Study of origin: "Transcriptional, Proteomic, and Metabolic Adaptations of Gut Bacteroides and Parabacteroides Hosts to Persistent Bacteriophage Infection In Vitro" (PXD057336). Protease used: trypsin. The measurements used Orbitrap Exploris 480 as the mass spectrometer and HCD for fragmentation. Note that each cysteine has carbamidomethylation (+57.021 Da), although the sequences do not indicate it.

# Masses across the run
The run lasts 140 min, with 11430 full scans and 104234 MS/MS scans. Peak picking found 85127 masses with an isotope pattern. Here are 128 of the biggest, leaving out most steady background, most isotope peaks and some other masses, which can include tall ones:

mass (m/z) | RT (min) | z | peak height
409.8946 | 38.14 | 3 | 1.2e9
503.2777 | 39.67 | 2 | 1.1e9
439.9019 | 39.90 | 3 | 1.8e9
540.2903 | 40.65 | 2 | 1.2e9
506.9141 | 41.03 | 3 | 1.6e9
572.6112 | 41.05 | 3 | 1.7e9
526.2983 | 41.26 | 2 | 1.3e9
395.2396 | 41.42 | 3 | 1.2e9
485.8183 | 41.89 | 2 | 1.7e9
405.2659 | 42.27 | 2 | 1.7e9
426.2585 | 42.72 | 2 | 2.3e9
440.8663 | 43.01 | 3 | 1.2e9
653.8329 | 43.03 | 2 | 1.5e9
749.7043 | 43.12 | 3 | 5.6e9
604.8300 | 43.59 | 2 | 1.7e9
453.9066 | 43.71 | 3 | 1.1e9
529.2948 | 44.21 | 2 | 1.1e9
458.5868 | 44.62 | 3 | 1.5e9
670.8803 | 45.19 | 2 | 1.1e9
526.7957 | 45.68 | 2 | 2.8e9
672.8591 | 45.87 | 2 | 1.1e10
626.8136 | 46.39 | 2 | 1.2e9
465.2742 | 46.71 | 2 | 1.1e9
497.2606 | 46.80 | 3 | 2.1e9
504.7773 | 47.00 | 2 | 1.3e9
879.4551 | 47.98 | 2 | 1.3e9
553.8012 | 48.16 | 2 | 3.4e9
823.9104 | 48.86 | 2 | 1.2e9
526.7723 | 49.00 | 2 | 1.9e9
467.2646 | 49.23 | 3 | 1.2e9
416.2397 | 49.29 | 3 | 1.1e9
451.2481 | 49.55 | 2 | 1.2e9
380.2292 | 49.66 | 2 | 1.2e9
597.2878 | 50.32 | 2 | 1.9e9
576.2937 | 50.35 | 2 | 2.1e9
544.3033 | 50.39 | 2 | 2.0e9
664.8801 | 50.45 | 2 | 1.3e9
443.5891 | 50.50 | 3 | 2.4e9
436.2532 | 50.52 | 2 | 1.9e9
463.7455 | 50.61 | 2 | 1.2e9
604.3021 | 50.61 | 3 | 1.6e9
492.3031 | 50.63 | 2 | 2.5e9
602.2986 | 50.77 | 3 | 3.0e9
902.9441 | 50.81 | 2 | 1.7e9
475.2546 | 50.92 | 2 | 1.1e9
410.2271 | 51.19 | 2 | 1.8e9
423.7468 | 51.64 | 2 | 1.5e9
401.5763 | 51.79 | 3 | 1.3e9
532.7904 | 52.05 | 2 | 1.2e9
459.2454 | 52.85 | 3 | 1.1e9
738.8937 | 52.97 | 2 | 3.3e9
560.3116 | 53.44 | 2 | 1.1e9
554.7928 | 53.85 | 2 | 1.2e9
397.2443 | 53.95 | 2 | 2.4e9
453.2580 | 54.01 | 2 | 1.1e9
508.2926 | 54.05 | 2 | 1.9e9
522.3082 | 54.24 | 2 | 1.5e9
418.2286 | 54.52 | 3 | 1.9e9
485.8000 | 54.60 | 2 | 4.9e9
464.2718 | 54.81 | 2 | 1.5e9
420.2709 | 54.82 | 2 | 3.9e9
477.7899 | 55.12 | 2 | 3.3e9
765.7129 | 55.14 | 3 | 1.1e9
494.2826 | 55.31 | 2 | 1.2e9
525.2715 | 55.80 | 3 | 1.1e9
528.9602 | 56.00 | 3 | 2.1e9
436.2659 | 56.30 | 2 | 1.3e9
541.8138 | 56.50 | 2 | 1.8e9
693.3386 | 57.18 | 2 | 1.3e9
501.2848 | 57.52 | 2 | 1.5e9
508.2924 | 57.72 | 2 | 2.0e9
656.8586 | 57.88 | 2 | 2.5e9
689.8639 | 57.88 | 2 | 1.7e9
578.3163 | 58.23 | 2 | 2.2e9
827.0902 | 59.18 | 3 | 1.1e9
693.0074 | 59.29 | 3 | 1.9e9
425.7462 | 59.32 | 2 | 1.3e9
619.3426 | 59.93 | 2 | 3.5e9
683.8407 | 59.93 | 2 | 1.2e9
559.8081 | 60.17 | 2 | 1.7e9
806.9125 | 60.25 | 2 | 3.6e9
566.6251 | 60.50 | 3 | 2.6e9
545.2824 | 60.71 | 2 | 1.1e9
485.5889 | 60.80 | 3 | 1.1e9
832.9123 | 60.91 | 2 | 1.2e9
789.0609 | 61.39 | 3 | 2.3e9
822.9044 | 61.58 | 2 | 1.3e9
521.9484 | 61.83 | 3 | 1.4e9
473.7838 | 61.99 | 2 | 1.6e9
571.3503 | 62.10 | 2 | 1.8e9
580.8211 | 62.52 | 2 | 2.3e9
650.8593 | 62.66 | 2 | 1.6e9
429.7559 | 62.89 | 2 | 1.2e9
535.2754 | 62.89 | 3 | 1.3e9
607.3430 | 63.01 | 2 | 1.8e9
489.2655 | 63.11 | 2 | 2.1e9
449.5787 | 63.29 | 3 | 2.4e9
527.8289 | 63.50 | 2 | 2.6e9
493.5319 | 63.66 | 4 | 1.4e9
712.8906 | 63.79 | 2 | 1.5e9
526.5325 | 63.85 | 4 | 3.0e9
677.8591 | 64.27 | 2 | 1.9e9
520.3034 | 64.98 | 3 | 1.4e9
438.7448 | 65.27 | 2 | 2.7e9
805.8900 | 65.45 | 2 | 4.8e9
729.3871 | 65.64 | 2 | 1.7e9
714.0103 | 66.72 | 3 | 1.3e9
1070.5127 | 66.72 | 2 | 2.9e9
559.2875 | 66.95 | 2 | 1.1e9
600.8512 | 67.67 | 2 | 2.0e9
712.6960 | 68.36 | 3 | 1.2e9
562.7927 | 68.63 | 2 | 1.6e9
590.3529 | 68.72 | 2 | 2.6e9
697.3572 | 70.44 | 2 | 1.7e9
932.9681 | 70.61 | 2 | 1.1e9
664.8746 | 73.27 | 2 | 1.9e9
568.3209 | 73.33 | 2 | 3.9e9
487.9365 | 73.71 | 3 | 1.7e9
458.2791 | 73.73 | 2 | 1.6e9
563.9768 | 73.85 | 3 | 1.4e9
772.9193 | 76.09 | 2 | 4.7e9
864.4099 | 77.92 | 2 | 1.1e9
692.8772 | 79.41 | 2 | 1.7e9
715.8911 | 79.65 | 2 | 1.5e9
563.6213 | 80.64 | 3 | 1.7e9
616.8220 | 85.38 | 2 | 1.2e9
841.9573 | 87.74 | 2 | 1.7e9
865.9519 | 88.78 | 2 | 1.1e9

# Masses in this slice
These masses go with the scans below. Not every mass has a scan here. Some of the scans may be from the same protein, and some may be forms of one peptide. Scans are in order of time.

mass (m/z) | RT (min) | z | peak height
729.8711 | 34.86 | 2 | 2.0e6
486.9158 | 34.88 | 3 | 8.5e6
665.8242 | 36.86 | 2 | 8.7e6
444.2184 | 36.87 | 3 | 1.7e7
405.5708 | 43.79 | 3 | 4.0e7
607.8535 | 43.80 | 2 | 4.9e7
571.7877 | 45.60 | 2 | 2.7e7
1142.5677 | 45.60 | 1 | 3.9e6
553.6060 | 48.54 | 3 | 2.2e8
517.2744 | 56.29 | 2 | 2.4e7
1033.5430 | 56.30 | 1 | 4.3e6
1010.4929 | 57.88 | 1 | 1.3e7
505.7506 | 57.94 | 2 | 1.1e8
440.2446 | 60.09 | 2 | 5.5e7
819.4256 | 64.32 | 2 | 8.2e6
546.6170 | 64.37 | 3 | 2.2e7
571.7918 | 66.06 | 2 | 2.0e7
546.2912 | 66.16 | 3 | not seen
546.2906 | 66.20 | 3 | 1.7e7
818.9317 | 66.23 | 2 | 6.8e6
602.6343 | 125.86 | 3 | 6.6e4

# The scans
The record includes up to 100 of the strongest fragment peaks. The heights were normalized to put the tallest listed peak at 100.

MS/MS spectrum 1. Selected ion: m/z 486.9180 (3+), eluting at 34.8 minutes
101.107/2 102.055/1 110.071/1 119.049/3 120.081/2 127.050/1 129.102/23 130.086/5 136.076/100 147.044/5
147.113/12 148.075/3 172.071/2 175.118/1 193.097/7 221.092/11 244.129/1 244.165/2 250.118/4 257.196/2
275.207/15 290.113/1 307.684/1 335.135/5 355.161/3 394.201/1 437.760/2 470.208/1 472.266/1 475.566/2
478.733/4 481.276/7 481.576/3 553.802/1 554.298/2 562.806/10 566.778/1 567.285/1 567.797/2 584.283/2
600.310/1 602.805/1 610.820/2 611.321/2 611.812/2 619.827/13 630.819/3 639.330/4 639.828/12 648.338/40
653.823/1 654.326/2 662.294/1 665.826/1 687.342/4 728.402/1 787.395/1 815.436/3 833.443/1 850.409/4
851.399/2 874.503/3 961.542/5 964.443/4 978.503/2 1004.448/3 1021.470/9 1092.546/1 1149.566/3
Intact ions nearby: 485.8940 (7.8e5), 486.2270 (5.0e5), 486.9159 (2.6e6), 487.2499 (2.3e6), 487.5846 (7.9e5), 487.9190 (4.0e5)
Leading candidate: YGNYSTNRLDKK (high)
Fragment matches:
m/z 101.107: immonium K
m/z 129.102: y1-H2O
m/z 130.086: y1-NH3
m/z 136.076: immonium Y
m/z 147.113: y1
m/z 172.071: internal-GN
m/z 193.097: a2
m/z 221.092: b2
m/z 244.129: internal-DK
m/z 257.196: y2-H2O
m/z 275.207: y2
m/z 335.135: b3
m/z 437.760: y7²⁺
m/z 472.266: y8-H2O²⁺
m/z 481.276: y8²⁺
m/z 553.802: y9-H2O²⁺
m/z 554.298: y9-NH3²⁺
m/z 562.806: y9²⁺
m/z 610.820: y10-H2O²⁺
m/z 611.321: y10-H2O²⁺+i
m/z 619.827: y10²⁺
m/z 639.330: y11-H2O²⁺
m/z 639.828: y11-NH3²⁺
m/z 648.338: y11²⁺
m/z 874.503: y7
m/z 961.542: y8

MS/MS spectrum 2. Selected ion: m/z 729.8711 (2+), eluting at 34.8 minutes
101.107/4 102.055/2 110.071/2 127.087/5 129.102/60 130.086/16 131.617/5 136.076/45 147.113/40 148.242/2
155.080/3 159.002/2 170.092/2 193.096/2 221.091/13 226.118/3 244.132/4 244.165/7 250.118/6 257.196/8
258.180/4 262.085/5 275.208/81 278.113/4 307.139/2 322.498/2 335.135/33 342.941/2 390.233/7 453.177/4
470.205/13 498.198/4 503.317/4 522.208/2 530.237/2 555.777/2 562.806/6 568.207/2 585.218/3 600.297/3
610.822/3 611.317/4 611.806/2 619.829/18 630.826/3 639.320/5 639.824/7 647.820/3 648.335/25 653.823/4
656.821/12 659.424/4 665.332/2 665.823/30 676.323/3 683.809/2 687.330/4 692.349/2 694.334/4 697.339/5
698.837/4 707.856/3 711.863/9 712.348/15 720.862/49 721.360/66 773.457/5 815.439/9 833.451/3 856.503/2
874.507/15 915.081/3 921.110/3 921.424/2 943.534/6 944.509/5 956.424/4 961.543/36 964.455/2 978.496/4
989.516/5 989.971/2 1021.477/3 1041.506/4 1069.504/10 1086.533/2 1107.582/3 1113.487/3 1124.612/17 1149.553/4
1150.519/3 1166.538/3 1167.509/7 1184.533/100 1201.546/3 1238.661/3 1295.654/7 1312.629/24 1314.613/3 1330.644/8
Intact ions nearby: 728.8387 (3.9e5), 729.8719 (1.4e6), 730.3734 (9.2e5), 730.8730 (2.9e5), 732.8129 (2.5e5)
Same neutral mass as scan 1, at another charge and at about the same time. Shared peaks include scan 1's b3, y1, y2, y7, y8, y9²⁺, y10²⁺ and y11²⁺.
Leading candidate: YGNYSTNRLDKK (high)
Fragment matches:
m/z 101.107: immonium K
m/z 129.102: y1-H2O
m/z 130.086: y1-NH3
m/z 136.076: immonium Y
m/z 147.113: y1
m/z 193.096: a2
m/z 221.091: b2
m/z 244.132: internal-DK
m/z 250.118: internal-NY-CO
m/z 257.196: y2-H2O
m/z 258.180: y2-NH3
m/z 275.208: y2
m/z 278.113: internal-NY
m/z 307.139: a3
m/z 335.135: b3
m/z 390.233: y3
m/z 470.205: b8-NH3²⁺
m/z 498.198: b4
m/z 503.317: y4
m/z 562.806: y9²⁺
m/z 568.207: b5-NH3
m/z 610.822: y10-H2O²⁺
m/z 611.317: y10-NH3²⁺
m/z 619.829: y10²⁺
m/z 639.824: y11-NH3²⁺
m/z 647.820: b11-H2O²⁺
m/z 648.335: y11²⁺
m/z 656.821: b11²⁺
m/z 659.424: y5
m/z 720.862: precursor-H2O²⁺
m/z 721.360: precursor-NH3²⁺
m/z 773.457: y6
m/z 856.503: y7-H2O
m/z 874.507: y7
m/z 943.534: y8-H2O
m/z 944.509: y8-NH3
m/z 956.424: b8
m/z 961.543: y8
m/z 1041.506: a9
m/z 1069.504: b9
m/z 1107.582: y9-NH3
m/z 1124.612: y9
m/z 1166.538: b10-H2O
m/z 1167.509: b10-NH3
m/z 1184.533: b10
m/z 1238.661: y10
m/z 1295.654: y11
m/z 1312.629: b11

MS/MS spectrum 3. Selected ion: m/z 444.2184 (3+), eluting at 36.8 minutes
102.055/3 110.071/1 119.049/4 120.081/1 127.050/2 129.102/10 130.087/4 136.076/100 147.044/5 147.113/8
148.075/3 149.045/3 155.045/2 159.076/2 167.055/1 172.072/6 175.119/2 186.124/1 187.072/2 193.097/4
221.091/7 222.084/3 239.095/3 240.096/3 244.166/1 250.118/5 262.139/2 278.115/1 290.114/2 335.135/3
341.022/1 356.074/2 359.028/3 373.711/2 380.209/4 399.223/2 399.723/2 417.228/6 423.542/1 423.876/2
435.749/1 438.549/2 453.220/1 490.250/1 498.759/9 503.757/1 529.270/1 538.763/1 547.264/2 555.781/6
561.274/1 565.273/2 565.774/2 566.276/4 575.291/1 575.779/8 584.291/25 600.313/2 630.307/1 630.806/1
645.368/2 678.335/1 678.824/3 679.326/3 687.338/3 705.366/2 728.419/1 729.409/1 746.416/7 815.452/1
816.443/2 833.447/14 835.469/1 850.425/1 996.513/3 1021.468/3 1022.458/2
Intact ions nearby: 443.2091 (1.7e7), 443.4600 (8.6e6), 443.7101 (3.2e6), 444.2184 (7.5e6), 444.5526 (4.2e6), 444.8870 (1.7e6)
Compared with scan 2, this peptide measures about 128.09 Da lighter. Recurring here: scan 2's b2, b3 and y1. Moved by the same mass: that scan's y3 to 262.139 (y2 here), y6 to 645.368 (y5 here), y7 to 746.416 (y6 here), y8 to 833.447 (y7 here), y9 to 996.513 (y8 here).
Leading candidate: YGNYSTNRLDK (high)
Fragment matches:
m/z 129.102: y1-H2O
m/z 130.087: y1-NH3
m/z 136.076: immonium Y
m/z 147.113: y1
m/z 172.072: internal-GN
m/z 193.097: a2
m/z 221.091: b2
m/z 250.118: internal-NY-CO
m/z 262.139: y2
m/z 278.115: internal-NY
m/z 335.135: b3
m/z 373.711: y6²⁺
m/z 417.228: y7²⁺
m/z 490.250: y8-NH3²⁺
m/z 498.759: y8²⁺
m/z 547.264: y9-NH3²⁺
m/z 555.781: y9²⁺
m/z 575.291: y10-H2O²⁺
m/z 575.779: y10-NH3²⁺
m/z 584.291: y10²⁺
m/z 645.368: y5
m/z 746.416: y6
m/z 833.447: y7
m/z 996.513: y8

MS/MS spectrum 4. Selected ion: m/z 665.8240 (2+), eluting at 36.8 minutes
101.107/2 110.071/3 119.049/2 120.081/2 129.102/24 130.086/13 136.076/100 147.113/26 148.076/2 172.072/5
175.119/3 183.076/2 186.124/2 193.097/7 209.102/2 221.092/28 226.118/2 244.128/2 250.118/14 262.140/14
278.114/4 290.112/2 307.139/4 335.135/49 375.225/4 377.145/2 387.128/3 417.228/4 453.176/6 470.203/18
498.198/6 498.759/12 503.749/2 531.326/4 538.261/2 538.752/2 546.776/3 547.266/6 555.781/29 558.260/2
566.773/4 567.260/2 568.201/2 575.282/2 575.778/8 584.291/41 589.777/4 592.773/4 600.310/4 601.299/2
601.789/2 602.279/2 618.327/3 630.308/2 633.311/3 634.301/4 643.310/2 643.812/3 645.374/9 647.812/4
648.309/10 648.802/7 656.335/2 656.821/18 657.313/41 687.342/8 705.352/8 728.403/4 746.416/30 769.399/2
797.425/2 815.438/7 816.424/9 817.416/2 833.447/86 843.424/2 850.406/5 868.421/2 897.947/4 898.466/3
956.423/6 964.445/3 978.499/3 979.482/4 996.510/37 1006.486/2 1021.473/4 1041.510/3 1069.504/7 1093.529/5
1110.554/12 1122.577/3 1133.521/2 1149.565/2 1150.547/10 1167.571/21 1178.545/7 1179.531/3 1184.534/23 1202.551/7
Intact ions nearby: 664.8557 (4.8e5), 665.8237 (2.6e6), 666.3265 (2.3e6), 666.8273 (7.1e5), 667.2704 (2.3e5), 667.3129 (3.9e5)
The same neutral mass as scan 3, in a different charge state and at about the same time. Shared peaks include scan 3's y5, y6, y7, y7²⁺, y8, y8²⁺, y9²⁺ and y10²⁺.
Leading candidate: YGNYSTNRLDK (high)
Fragment matches:
m/z 101.107: immonium K
m/z 129.102: y1-H2O
m/z 130.086: y1-NH3
m/z 136.076: immonium Y
m/z 147.113: y1
m/z 172.072: internal-GN
m/z 193.097: a2
m/z 221.092: b2
m/z 244.128: y2-H2O
m/z 250.118: internal-NY-CO
m/z 262.140: y2
m/z 278.114: internal-NY
m/z 307.139: a3
m/z 335.135: b3
m/z 375.225: y3
m/z 417.228: y7²⁺
m/z 470.203: b8-NH3²⁺
m/z 498.198: b4
m/z 498.759: y8²⁺
m/z 531.326: y4
m/z 546.776: y9-H2O²⁺
m/z 547.266: y9-NH3²⁺
m/z 555.781: y9²⁺
m/z 568.201: b5-NH3
m/z 575.282: y10-H2O²⁺
m/z 575.778: y10-NH3²⁺
m/z 584.291: y10²⁺
m/z 592.773: b10²⁺
m/z 645.374: y5
m/z 656.821: precursor-H2O²⁺
m/z 657.313: precursor-NH3²⁺
m/z 728.403: y6-H2O
m/z 746.416: y6
m/z 815.438: y7-H2O
m/z 816.424: y7-NH3
m/z 833.447: y7
m/z 956.423: b8
m/z 978.499: y8-H2O
m/z 979.482: y8-NH3
m/z 996.510: y8
m/z 1041.510: a9
m/z 1069.504: b9
m/z 1093.529: y9-NH3
m/z 1110.554: y9
m/z 1149.565: y10-H2O
m/z 1150.547: y10-NH3
m/z 1167.571: y10
m/z 1184.534: b10

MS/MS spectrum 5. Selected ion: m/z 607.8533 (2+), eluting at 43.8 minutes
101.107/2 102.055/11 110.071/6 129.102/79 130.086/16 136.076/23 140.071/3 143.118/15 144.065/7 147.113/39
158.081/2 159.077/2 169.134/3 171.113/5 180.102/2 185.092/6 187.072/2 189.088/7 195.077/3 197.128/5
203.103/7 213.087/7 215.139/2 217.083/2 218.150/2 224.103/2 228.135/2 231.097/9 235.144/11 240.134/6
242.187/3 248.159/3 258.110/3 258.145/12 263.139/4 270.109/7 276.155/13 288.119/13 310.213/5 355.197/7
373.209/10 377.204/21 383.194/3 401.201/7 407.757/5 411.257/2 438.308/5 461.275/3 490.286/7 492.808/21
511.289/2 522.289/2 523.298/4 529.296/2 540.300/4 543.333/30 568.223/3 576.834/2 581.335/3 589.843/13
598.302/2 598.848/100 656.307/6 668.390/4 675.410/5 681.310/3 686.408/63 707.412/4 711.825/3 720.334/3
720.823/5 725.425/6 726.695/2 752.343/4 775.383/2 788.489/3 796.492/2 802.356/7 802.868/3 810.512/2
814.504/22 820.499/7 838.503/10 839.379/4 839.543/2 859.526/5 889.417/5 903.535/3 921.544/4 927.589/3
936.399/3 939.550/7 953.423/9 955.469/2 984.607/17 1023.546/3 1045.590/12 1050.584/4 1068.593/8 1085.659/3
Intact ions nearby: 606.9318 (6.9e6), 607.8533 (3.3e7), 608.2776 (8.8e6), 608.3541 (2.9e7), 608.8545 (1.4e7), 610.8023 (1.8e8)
Leading candidate: ETGLKPVITEK (high)
Fragment matches:
m/z 101.107: immonium K
m/z 102.055: a1
m/z 129.102: y1-H2O
m/z 130.086: y1-NH3
m/z 143.118: internal-GL-CO
m/z 147.113: y1
m/z 159.077: internal-TG
m/z 169.134: internal-PV-CO
m/z 171.113: internal-GL
m/z 197.128: internal-PV
m/z 203.103: a2
m/z 213.087: b2-H2O
m/z 215.139: internal-IT
m/z 231.097: b2
m/z 242.187: internal-LK
m/z 258.145: y2-H2O
m/z 270.109: b3-H2O
m/z 276.155: y2
m/z 288.119: b3
m/z 310.213: internal-PVI
m/z 373.209: a4
m/z 377.204: y3
m/z 383.194: b4-H2O
m/z 401.201: b4
m/z 407.757: y7²⁺
m/z 411.257: internal-PVIT
m/z 438.308: internal-LKPV
m/z 461.275: b9-H2O²⁺
m/z 490.286: y4
m/z 492.808: y9²⁺
m/z 511.289: b5-H2O
m/z 529.296: b5
m/z 540.300: internal-PVITE
m/z 543.333: y10²⁺
m/z 598.848: precursor-H2O²⁺
m/z 686.408: y6
m/z 707.412: b7-H2O
m/z 725.425: b7
m/z 796.492: y7-H2O
m/z 810.512: a8
m/z 814.504: y7
m/z 820.499: b8-H2O
m/z 838.503: b8
m/z 921.544: b9-H2O
m/z 927.589: y8
m/z 939.550: b9
m/z 984.607: y9
m/z 1050.584: b10-H2O
m/z 1068.593: b10
m/z 1085.659: y10
Probably co-isolated: VYNSALNM[+15.9949]CK/2 at m/z 608.28, with b2 263.139, y4 568.223, y5 681.310, y6 752.343, y7 839.379, y8 953.423

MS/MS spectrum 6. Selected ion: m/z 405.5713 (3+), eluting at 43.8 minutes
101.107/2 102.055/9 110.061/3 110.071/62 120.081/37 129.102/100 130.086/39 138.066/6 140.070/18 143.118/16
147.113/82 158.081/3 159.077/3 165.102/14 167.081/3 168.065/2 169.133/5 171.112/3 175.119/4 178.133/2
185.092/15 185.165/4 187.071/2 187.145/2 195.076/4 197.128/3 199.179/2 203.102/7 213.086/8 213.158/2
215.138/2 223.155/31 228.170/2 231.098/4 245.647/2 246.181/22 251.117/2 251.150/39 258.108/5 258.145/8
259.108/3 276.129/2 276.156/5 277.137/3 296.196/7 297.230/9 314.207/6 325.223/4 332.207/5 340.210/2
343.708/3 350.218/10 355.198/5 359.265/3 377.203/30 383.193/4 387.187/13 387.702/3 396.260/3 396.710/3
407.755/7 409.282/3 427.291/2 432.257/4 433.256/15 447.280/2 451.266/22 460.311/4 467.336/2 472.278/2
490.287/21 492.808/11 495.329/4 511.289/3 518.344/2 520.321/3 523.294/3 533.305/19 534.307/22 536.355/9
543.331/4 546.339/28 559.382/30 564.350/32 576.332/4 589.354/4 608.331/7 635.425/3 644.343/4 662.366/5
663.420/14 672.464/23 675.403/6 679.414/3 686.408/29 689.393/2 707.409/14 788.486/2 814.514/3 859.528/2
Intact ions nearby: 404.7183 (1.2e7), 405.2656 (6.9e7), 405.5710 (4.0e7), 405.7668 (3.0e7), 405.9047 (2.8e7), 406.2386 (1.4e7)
The same neutral mass as scan 5, at another charge and at about the same time. Shared peaks include that scan's y1, y2, y3, y4, y6, y7²⁺, y9²⁺ and y10²⁺.
Leading candidate: ETGLKPVITEK (high)
Fragment matches:
m/z 101.107: immonium K
m/z 102.055: a1
m/z 129.102: y1-H2O
m/z 130.086: y1-NH3
m/z 147.113: y1
m/z 203.102: a2
m/z 213.086: b2-H2O
m/z 231.098: b2
m/z 245.647: y4²⁺
m/z 258.145: y2-H2O
m/z 276.156: y2
m/z 296.196: internal-VIT-H2O
m/z 314.207: internal-VIT
m/z 325.223: internal-KPV
m/z 343.708: y6²⁺
m/z 377.203: y3
m/z 383.193: b4-H2O
m/z 396.260: internal-GLKP
m/z 407.755: y7²⁺
m/z 472.278: y4-H2O
m/z 490.287: y4
m/z 492.808: y9²⁺
m/z 511.289: b5-H2O
m/z 543.331: y10²⁺
m/z 589.354: y5
m/z 686.408: y6
m/z 707.409: b7-H2O
Probably co-isolated: HLVTIVK/2 at m/z 405.27, with y2 246.181, b2 251.150, b3 350.218, y3 359.265, b4 451.266, y4 460.311, y5 559.382, b5 564.350, b6 663.420, y6 672.464

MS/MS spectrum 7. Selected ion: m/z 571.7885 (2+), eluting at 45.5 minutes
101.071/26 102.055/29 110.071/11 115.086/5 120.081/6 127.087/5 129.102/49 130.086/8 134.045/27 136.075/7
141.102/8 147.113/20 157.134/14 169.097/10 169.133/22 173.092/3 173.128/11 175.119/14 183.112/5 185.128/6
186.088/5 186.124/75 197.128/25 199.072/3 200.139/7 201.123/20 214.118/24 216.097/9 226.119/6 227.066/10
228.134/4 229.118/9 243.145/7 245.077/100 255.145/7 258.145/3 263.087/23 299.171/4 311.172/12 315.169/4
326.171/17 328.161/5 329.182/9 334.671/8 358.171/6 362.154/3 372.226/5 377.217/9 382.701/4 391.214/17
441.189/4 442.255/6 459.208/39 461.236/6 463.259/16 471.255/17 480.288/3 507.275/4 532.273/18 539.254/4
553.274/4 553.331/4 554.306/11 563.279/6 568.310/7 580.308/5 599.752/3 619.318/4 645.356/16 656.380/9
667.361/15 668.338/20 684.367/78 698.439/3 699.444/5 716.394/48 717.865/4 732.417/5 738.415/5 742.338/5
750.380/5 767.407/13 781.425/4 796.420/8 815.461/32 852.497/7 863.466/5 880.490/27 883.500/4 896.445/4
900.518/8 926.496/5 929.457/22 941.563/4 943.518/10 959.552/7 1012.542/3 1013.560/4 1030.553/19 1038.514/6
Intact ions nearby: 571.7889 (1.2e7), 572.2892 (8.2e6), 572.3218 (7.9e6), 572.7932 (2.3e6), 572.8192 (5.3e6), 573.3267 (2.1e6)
Leading candidate: NVNKDIPVED (high)
Fragment matches:
m/z 102.055: immonium E
m/z 134.045: y1
m/z 186.124: a2
m/z 214.118: b2
m/z 245.077: y2-H2O
m/z 263.087: y2
m/z 326.171: internal-DIP
m/z 328.161: b3
m/z 358.171: internal-NKD
m/z 362.154: y3
m/z 382.701: b7-NH3²⁺
m/z 391.214: b7²⁺
m/z 459.208: y4
m/z 471.255: internal-NKDI
m/z 553.274: b5-H2O
m/z 563.279: precursor-NH3²⁺
m/z 684.367: b6
m/z 781.425: b7
m/z 852.497: a8
m/z 863.466: b8-NH3
m/z 880.490: b8
m/z 929.457: y8
Probably co-isolated: ISQVAIANAEK/2 at m/z 572.32, with y1 147.113, b2 201.123, b3 329.182, y4 461.236, y5 532.273, y6 645.356, y7 716.394, y8 815.461, y9 943.518, y10 1030.553

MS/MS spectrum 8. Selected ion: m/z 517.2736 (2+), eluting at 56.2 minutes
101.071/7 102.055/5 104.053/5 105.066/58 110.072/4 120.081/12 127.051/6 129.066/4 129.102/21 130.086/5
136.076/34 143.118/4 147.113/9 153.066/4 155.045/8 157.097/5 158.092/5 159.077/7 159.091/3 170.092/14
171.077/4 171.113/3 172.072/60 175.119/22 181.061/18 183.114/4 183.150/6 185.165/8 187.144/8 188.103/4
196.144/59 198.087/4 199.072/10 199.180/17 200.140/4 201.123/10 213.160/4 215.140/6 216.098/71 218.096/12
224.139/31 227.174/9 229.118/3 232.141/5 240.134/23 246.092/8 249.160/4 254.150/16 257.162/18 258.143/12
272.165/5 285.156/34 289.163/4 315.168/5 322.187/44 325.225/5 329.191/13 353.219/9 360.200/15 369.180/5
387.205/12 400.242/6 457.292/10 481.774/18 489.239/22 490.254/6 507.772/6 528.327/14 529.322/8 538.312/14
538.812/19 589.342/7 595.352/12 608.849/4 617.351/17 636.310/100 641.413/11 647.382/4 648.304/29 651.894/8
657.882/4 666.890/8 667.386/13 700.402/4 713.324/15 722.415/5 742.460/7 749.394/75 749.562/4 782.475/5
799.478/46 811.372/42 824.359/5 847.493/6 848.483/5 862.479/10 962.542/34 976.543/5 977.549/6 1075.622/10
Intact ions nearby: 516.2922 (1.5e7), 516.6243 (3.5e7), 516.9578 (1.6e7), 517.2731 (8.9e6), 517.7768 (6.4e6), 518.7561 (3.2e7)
Leading candidate: GNILFEQGR (high)
Fragment matches:
m/z 101.071: immonium Q
m/z 102.055: immonium E
m/z 120.081: immonium F
m/z 155.045: b2-NH3
m/z 158.092: y1-NH3
m/z 172.072: b2
m/z 175.119: y1
m/z 232.141: y2
m/z 257.162: a3
m/z 285.156: b3
m/z 360.200: y3
m/z 489.239: y4
m/z 636.310: y5
m/z 749.394: y6
m/z 862.479: y7
Probably co-isolated: SQVGTLYGTLAKGPR/3 at m/z 516.62, with b2 216.098, b3 315.168, y3 329.191, y4 457.292, y5 528.327, y6 641.413, y7 742.460, y8 799.478, y9 962.542, y10 1075.622

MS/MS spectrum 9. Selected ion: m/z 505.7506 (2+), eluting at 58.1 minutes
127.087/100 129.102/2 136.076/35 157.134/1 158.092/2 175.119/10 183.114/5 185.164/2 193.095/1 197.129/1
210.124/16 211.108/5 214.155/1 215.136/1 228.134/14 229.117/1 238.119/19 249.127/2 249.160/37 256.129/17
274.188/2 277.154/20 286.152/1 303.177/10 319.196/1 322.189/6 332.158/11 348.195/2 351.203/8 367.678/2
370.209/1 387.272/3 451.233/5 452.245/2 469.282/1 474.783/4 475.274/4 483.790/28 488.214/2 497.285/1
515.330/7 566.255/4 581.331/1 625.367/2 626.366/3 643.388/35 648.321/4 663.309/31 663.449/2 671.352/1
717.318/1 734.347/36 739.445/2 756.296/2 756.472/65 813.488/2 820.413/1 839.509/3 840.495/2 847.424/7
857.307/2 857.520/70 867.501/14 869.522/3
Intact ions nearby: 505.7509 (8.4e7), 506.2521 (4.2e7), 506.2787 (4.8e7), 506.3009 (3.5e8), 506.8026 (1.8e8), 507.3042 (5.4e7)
Leading candidate: YLAPDEFR (high)
Fragment matches:
m/z 136.076: immonium Y
m/z 158.092: y1-NH3
m/z 175.119: y1
m/z 249.160: a2
m/z 277.154: b2
m/z 322.189: y2
m/z 332.158: y5²⁺
m/z 348.195: b3
m/z 367.678: y6²⁺
m/z 451.233: y3
m/z 566.255: y4
m/z 663.309: y5
m/z 717.318: y6-NH3
m/z 734.347: y6
m/z 847.424: y7

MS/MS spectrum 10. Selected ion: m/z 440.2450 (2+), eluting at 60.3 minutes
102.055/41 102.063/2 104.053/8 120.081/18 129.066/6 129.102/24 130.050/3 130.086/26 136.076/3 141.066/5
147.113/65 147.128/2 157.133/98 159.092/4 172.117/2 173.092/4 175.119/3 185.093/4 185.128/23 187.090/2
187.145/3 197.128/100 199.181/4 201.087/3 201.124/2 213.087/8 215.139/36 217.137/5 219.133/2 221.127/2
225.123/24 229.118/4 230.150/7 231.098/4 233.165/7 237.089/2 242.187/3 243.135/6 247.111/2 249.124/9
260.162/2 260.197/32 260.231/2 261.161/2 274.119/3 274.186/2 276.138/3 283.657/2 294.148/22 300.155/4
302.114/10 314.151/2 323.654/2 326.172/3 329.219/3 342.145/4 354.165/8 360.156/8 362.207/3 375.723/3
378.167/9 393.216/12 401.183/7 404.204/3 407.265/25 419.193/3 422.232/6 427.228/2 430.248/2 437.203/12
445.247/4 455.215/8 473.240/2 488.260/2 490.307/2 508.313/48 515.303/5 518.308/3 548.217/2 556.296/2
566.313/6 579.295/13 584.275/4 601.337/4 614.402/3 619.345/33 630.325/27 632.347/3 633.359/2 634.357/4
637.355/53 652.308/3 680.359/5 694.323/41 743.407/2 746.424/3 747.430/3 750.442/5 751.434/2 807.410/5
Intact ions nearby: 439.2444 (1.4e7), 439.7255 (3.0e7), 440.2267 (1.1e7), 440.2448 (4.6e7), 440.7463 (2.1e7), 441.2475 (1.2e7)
Leading candidate: ELETFIK (high)
Fragment matches:
m/z 102.055: a1
m/z 120.081: immonium F
m/z 129.102: y1-H2O
m/z 130.086: y1-NH3
m/z 147.113: y1
m/z 213.087: internal-ET-H2O
m/z 215.139: a2
m/z 221.127: internal-TF-CO
m/z 225.123: b2-H2O
m/z 231.098: internal-ET
m/z 233.165: internal-FI-CO
m/z 242.187: y2-H2O
m/z 243.135: b2
m/z 249.124: internal-TF
m/z 260.197: y2
m/z 261.161: internal-FI
m/z 354.165: b3-H2O
m/z 360.156: internal-ETF-H2O
m/z 362.207: internal-TFI
m/z 375.723: y6²⁺
m/z 378.167: internal-ETF
m/z 407.265: y3
m/z 455.215: b4-H2O
m/z 490.307: y4-H2O
m/z 508.313: y4
m/z 619.345: y5-H2O
m/z 637.355: y5
m/z 750.442: y6
Probably co-isolated: ALDWVM[+15.9949]K/2 at m/z 439.73, with b2 185.128, y2 294.148, b3 300.155, y3 393.216, y4 579.295, y5 694.323, y6 807.410

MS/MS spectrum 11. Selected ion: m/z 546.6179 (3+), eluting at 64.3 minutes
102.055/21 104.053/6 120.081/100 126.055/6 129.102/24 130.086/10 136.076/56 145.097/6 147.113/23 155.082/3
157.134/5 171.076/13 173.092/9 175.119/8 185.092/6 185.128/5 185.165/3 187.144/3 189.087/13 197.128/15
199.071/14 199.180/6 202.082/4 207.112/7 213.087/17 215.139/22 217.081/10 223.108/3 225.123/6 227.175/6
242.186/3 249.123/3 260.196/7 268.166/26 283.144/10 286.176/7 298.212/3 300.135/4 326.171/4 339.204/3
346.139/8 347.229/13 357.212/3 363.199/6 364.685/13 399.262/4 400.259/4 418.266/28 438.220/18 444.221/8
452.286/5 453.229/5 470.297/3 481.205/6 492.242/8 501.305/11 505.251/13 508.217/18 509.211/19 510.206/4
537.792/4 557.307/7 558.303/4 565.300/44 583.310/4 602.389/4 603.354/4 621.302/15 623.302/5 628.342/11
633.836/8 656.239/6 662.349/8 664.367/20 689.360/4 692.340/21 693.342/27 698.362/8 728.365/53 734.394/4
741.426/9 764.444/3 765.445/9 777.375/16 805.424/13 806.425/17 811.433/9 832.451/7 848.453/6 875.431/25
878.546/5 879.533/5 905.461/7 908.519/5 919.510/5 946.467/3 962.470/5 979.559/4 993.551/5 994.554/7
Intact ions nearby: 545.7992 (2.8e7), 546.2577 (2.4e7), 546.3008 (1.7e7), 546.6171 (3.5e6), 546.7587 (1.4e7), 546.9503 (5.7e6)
Leading candidate: ELETFIKN[+0.9840]GIESTR (fairly high)
Fragment matches:
m/z 102.055: a1
m/z 120.081: immonium F
m/z 175.119: y1
m/z 215.139: a2
m/z 225.123: b2-H2O
m/z 357.212: internal-IKN[+0.9840]
m/z 363.199: y3
m/z 492.242: y4
m/z 565.300: b10-NH3²⁺
m/z 583.310: y10²⁺
m/z 633.836: y11²⁺
m/z 662.349: y6
m/z 689.360: y12-H2O²⁺
m/z 698.362: y12²⁺
m/z 777.375: y7
m/z 905.461: y8

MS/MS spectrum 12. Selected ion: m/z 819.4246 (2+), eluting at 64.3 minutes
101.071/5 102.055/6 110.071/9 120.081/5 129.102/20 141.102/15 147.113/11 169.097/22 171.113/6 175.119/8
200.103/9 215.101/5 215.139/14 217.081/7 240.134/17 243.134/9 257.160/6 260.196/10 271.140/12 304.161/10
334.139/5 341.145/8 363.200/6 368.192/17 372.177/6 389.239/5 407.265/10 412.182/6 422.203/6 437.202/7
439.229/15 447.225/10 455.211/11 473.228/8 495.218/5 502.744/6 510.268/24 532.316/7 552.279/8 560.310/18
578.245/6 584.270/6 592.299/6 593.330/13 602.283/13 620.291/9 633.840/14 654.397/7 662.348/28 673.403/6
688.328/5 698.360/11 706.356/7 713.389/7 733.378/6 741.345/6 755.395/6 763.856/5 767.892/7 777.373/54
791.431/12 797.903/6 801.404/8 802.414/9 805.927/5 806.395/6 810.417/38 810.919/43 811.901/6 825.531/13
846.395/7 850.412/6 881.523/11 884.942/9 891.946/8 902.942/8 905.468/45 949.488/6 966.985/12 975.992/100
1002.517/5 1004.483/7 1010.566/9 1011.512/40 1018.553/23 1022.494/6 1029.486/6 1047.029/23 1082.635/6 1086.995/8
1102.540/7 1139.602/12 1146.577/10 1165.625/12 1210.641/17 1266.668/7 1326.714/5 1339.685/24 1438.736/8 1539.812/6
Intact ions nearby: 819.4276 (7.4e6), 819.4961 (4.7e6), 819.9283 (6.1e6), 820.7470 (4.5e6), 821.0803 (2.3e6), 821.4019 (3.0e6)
The same neutral mass as scan 11, in a different charge state and at about the same time. Shared peaks include that scan's y1, y3, y6, y7, y8, y11²⁺ and y12²⁺.
Leading candidate: ELETFIKN[+0.9840]GIESTR (high)
Fragment matches:
m/z 102.055: a1
m/z 120.081: immonium F
m/z 175.119: y1
m/z 215.139: a2
m/z 243.134: b2
m/z 363.200: y3
m/z 372.177: b3
m/z 455.211: b4-H2O
m/z 473.228: b4
m/z 592.299: a5
m/z 602.283: b5-H2O
m/z 620.291: b5
m/z 633.840: y11²⁺
m/z 662.348: y6
m/z 698.360: y12²⁺
m/z 733.378: b6
m/z 777.373: y7
m/z 810.417: precursor-H2O²⁺
m/z 810.919: precursor-H2O²⁺+i
m/z 905.468: y8
m/z 1018.553: y9
m/z 1165.625: y10
m/z 1266.668: y11

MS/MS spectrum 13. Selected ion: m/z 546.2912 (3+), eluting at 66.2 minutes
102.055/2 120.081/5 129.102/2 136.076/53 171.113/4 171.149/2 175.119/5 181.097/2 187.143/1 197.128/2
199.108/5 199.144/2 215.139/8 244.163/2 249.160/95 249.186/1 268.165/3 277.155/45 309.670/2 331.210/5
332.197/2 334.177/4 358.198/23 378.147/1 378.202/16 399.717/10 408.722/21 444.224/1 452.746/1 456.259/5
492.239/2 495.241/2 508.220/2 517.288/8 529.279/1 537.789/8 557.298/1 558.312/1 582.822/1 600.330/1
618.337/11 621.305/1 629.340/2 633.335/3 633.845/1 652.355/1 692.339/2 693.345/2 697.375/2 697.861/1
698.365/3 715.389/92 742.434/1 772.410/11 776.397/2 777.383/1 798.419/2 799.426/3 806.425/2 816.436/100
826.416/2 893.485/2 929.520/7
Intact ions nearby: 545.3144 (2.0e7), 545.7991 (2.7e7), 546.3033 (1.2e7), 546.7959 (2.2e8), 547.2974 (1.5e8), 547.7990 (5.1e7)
Compared with scan 11, the neutral mass is about 0.98 Da lighter. Shared peaks include that scan's y1 and y4. Shifted by that mass, divided by the ion's charge: scan 11's y7 to 776.397, y10²⁺ to 582.822, y11²⁺ to 633.335, y12²⁺ to 697.861.
Leading candidate: ELETFIKNGIESTR (fairly high)
Fragment matches:
m/z 102.055: a1
m/z 120.081: immonium F
m/z 175.119: y1
m/z 215.139: a2
m/z 444.224: y8-NH3²⁺
m/z 452.746: y8²⁺
m/z 492.239: y4
m/z 582.822: y10²⁺
m/z 633.335: y11²⁺
m/z 697.861: y12²⁺
m/z 776.397: y7
Probably co-isolated: YITPTWGVR/2 at m/z 546.79, with b2 277.155, y3 331.210, b3 378.202, y4 517.288, y5 618.337, y6 715.389, y7 816.436, y8 929.520

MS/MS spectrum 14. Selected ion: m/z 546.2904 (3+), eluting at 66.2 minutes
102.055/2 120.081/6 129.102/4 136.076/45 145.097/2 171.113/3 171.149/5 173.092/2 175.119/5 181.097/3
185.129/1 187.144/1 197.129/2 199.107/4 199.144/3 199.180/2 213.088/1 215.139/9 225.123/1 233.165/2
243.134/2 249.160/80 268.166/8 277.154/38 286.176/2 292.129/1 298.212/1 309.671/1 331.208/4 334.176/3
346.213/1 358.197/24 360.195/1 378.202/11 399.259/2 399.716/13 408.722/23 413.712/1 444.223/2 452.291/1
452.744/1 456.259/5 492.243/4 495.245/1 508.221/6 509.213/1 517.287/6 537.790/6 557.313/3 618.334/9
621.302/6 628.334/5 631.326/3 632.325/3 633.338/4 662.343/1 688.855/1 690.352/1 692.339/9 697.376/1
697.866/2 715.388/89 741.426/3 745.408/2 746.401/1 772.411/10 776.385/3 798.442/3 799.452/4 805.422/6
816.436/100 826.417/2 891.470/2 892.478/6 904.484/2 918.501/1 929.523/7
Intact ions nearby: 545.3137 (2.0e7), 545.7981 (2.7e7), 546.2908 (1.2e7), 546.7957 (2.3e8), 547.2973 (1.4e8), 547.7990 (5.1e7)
Same precursor as scan 13 and at about the same time. Recurring here: that scan's y1, y4, y7, y8²⁺, y11²⁺ and y12²⁺.
Leading candidate: ELETFIKNGIESTR (fairly high)
Fragment matches:
m/z 102.055: a1
m/z 120.081: immonium F
m/z 175.119: y1
m/z 215.139: a2
m/z 225.123: b2-H2O
m/z 243.134: b2
m/z 452.744: y8²⁺
m/z 492.243: y4
m/z 633.338: y11²⁺
m/z 662.343: y6
m/z 688.855: y12-H2O²⁺
m/z 697.866: y12²⁺
m/z 745.408: y13-H2O²⁺
m/z 776.385: y7
m/z 904.484: y8
Probably co-isolated: ATILALGEM[+15.9949]R/2 at m/z 545.80, with b2 173.092, b3 286.176, b4 399.259, y4 508.221, y5 621.302, y6 692.339, y7 805.422, y8 918.501

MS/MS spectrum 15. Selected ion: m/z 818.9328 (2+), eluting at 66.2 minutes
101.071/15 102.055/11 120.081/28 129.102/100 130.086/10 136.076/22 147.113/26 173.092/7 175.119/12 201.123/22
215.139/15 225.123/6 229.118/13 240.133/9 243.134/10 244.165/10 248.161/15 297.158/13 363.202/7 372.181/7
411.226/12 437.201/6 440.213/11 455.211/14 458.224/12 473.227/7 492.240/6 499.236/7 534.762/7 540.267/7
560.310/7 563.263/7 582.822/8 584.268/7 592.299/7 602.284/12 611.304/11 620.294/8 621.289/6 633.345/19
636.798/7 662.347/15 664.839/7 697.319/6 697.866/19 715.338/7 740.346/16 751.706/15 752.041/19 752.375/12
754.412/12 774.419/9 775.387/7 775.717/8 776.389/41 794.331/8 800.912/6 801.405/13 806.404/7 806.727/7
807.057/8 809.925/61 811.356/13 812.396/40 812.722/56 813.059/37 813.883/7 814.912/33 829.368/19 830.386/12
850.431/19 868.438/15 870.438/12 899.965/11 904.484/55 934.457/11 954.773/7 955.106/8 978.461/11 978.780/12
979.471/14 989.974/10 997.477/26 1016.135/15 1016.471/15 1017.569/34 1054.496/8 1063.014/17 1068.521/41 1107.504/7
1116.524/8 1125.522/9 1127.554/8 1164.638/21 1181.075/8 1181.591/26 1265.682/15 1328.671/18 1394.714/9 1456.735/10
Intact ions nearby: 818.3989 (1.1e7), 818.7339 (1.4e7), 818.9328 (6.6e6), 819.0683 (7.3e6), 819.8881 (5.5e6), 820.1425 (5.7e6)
Same neutral mass as scan 13, at another charge and at about the same time. Recurring here: scan 13's y1, y4, y7, y10²⁺, y11²⁺ and y12²⁺.
Leading candidate: ELETFIKNGIESTR (high)
Fragment matches:
m/z 102.055: a1
m/z 120.081: immonium F
m/z 175.119: y1
m/z 215.139: a2
m/z 225.123: b2-H2O
m/z 243.134: b2
m/z 363.202: y3
m/z 372.181: b3
m/z 455.211: b4-H2O
m/z 473.227: b4
m/z 492.240: y4
m/z 582.822: y10²⁺
m/z 592.299: a5
m/z 602.284: b5-H2O
m/z 620.294: b5
m/z 633.345: y11²⁺
m/z 662.347: y6
m/z 697.866: y12²⁺
m/z 754.412: y13²⁺
m/z 776.389: y7
m/z 809.925: precursor-H2O²⁺
m/z 904.484: y8
m/z 1017.569: y9
m/z 1164.638: y10
m/z 1265.682: y11
m/z 1394.714: y12
Probably co-isolated: EAKEQENPAQFLAEKEAEYTK/3 at m/z 818.40, with y1 147.113, y2 248.161, y3 411.226, b4 458.224, y4 540.267, y5 611.304, y6 740.346, b7 829.368, y7 868.438, y9 1068.521, b10 1125.522, y11 1328.671, y12 1456.735

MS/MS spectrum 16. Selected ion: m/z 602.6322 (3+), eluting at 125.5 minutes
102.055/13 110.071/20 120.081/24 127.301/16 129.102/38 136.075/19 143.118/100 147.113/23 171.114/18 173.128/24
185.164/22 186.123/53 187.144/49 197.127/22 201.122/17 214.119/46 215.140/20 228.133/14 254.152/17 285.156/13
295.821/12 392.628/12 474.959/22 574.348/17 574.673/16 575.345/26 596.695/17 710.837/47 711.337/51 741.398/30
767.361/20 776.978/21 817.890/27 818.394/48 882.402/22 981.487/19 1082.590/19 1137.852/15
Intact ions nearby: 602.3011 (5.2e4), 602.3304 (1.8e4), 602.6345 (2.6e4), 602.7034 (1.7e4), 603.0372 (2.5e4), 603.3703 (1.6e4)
Leading candidate: none found

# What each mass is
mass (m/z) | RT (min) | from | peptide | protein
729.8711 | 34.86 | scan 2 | YGNYSTNRLDKK | TldD/PmbA family protein (A0A139KUP4)
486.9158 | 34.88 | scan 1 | YGNYSTNRLDKK | TldD/PmbA family protein (A0A139KUP4)
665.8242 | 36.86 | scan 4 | YGNYSTNRLDK | TldD/PmbA family protein (A0A139KUP4)
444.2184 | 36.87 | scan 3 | YGNYSTNRLDK | TldD/PmbA family protein (A0A139KUP4)
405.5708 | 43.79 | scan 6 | ETGLKPVITEK | Flavin reductase like domain-containing protein (A0A139LIU8)
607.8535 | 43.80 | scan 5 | ETGLKPVITEK | Flavin reductase like domain-containing protein (A0A139LIU8)
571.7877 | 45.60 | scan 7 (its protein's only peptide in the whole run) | NVNKDIPVED | Transporter, major facilitator family protein (A0A139LRY9) (rests on one peptide)
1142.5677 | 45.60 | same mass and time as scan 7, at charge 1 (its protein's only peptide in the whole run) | NVNKDIPVED | Transporter, major facilitator family protein (A0A139LRY9) (rests on one peptide)
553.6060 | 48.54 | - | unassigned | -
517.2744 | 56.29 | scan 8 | GNILFEQGR | Flavin reductase like domain-containing protein (A0A139LIU8)
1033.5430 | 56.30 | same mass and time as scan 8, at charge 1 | GNILFEQGR | Flavin reductase like domain-containing protein (A0A139LIU8)
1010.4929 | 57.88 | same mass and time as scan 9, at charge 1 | YLAPDEFR | TldD/PmbA family protein (A0A139KUP4)
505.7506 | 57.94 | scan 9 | YLAPDEFR | TldD/PmbA family protein (A0A139KUP4)
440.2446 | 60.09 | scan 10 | ELETFIK | TldD/PmbA family protein (A0A139KUP4)
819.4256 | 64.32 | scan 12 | ELETFIKN[+0.9840]GIESTR | TldD/PmbA family protein (A0A139KUP4)
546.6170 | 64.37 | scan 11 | ELETFIKN[+0.9840]GIESTR | TldD/PmbA family protein (A0A139KUP4)
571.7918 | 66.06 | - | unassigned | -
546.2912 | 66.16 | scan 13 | ELETFIKNGIESTR | TldD/PmbA family protein (A0A139KUP4)
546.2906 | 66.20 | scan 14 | ELETFIKNGIESTR | TldD/PmbA family protein (A0A139KUP4)
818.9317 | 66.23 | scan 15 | ELETFIKNGIESTR | TldD/PmbA family protein (A0A139KUP4)
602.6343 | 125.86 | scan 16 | unassigned | -

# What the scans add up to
- Scans 1, 2, 3, 4, 9, 10, 11, 12, 13, 14 and 15: 5 peptides of TldD/PmbA family protein (DWX27_19765, A0A139KUP4, Bacteroides intestinalis). These scans cover residues 65-98 of its 439 residues.
- Scans 5, 6 and 8: 2 peptides of Flavin reductase like domain-containing protein (HMPREF2531_02111, A0A139LIU8, Bacteroides intestinalis). These scans cover residues 103-122 of its 172 residues.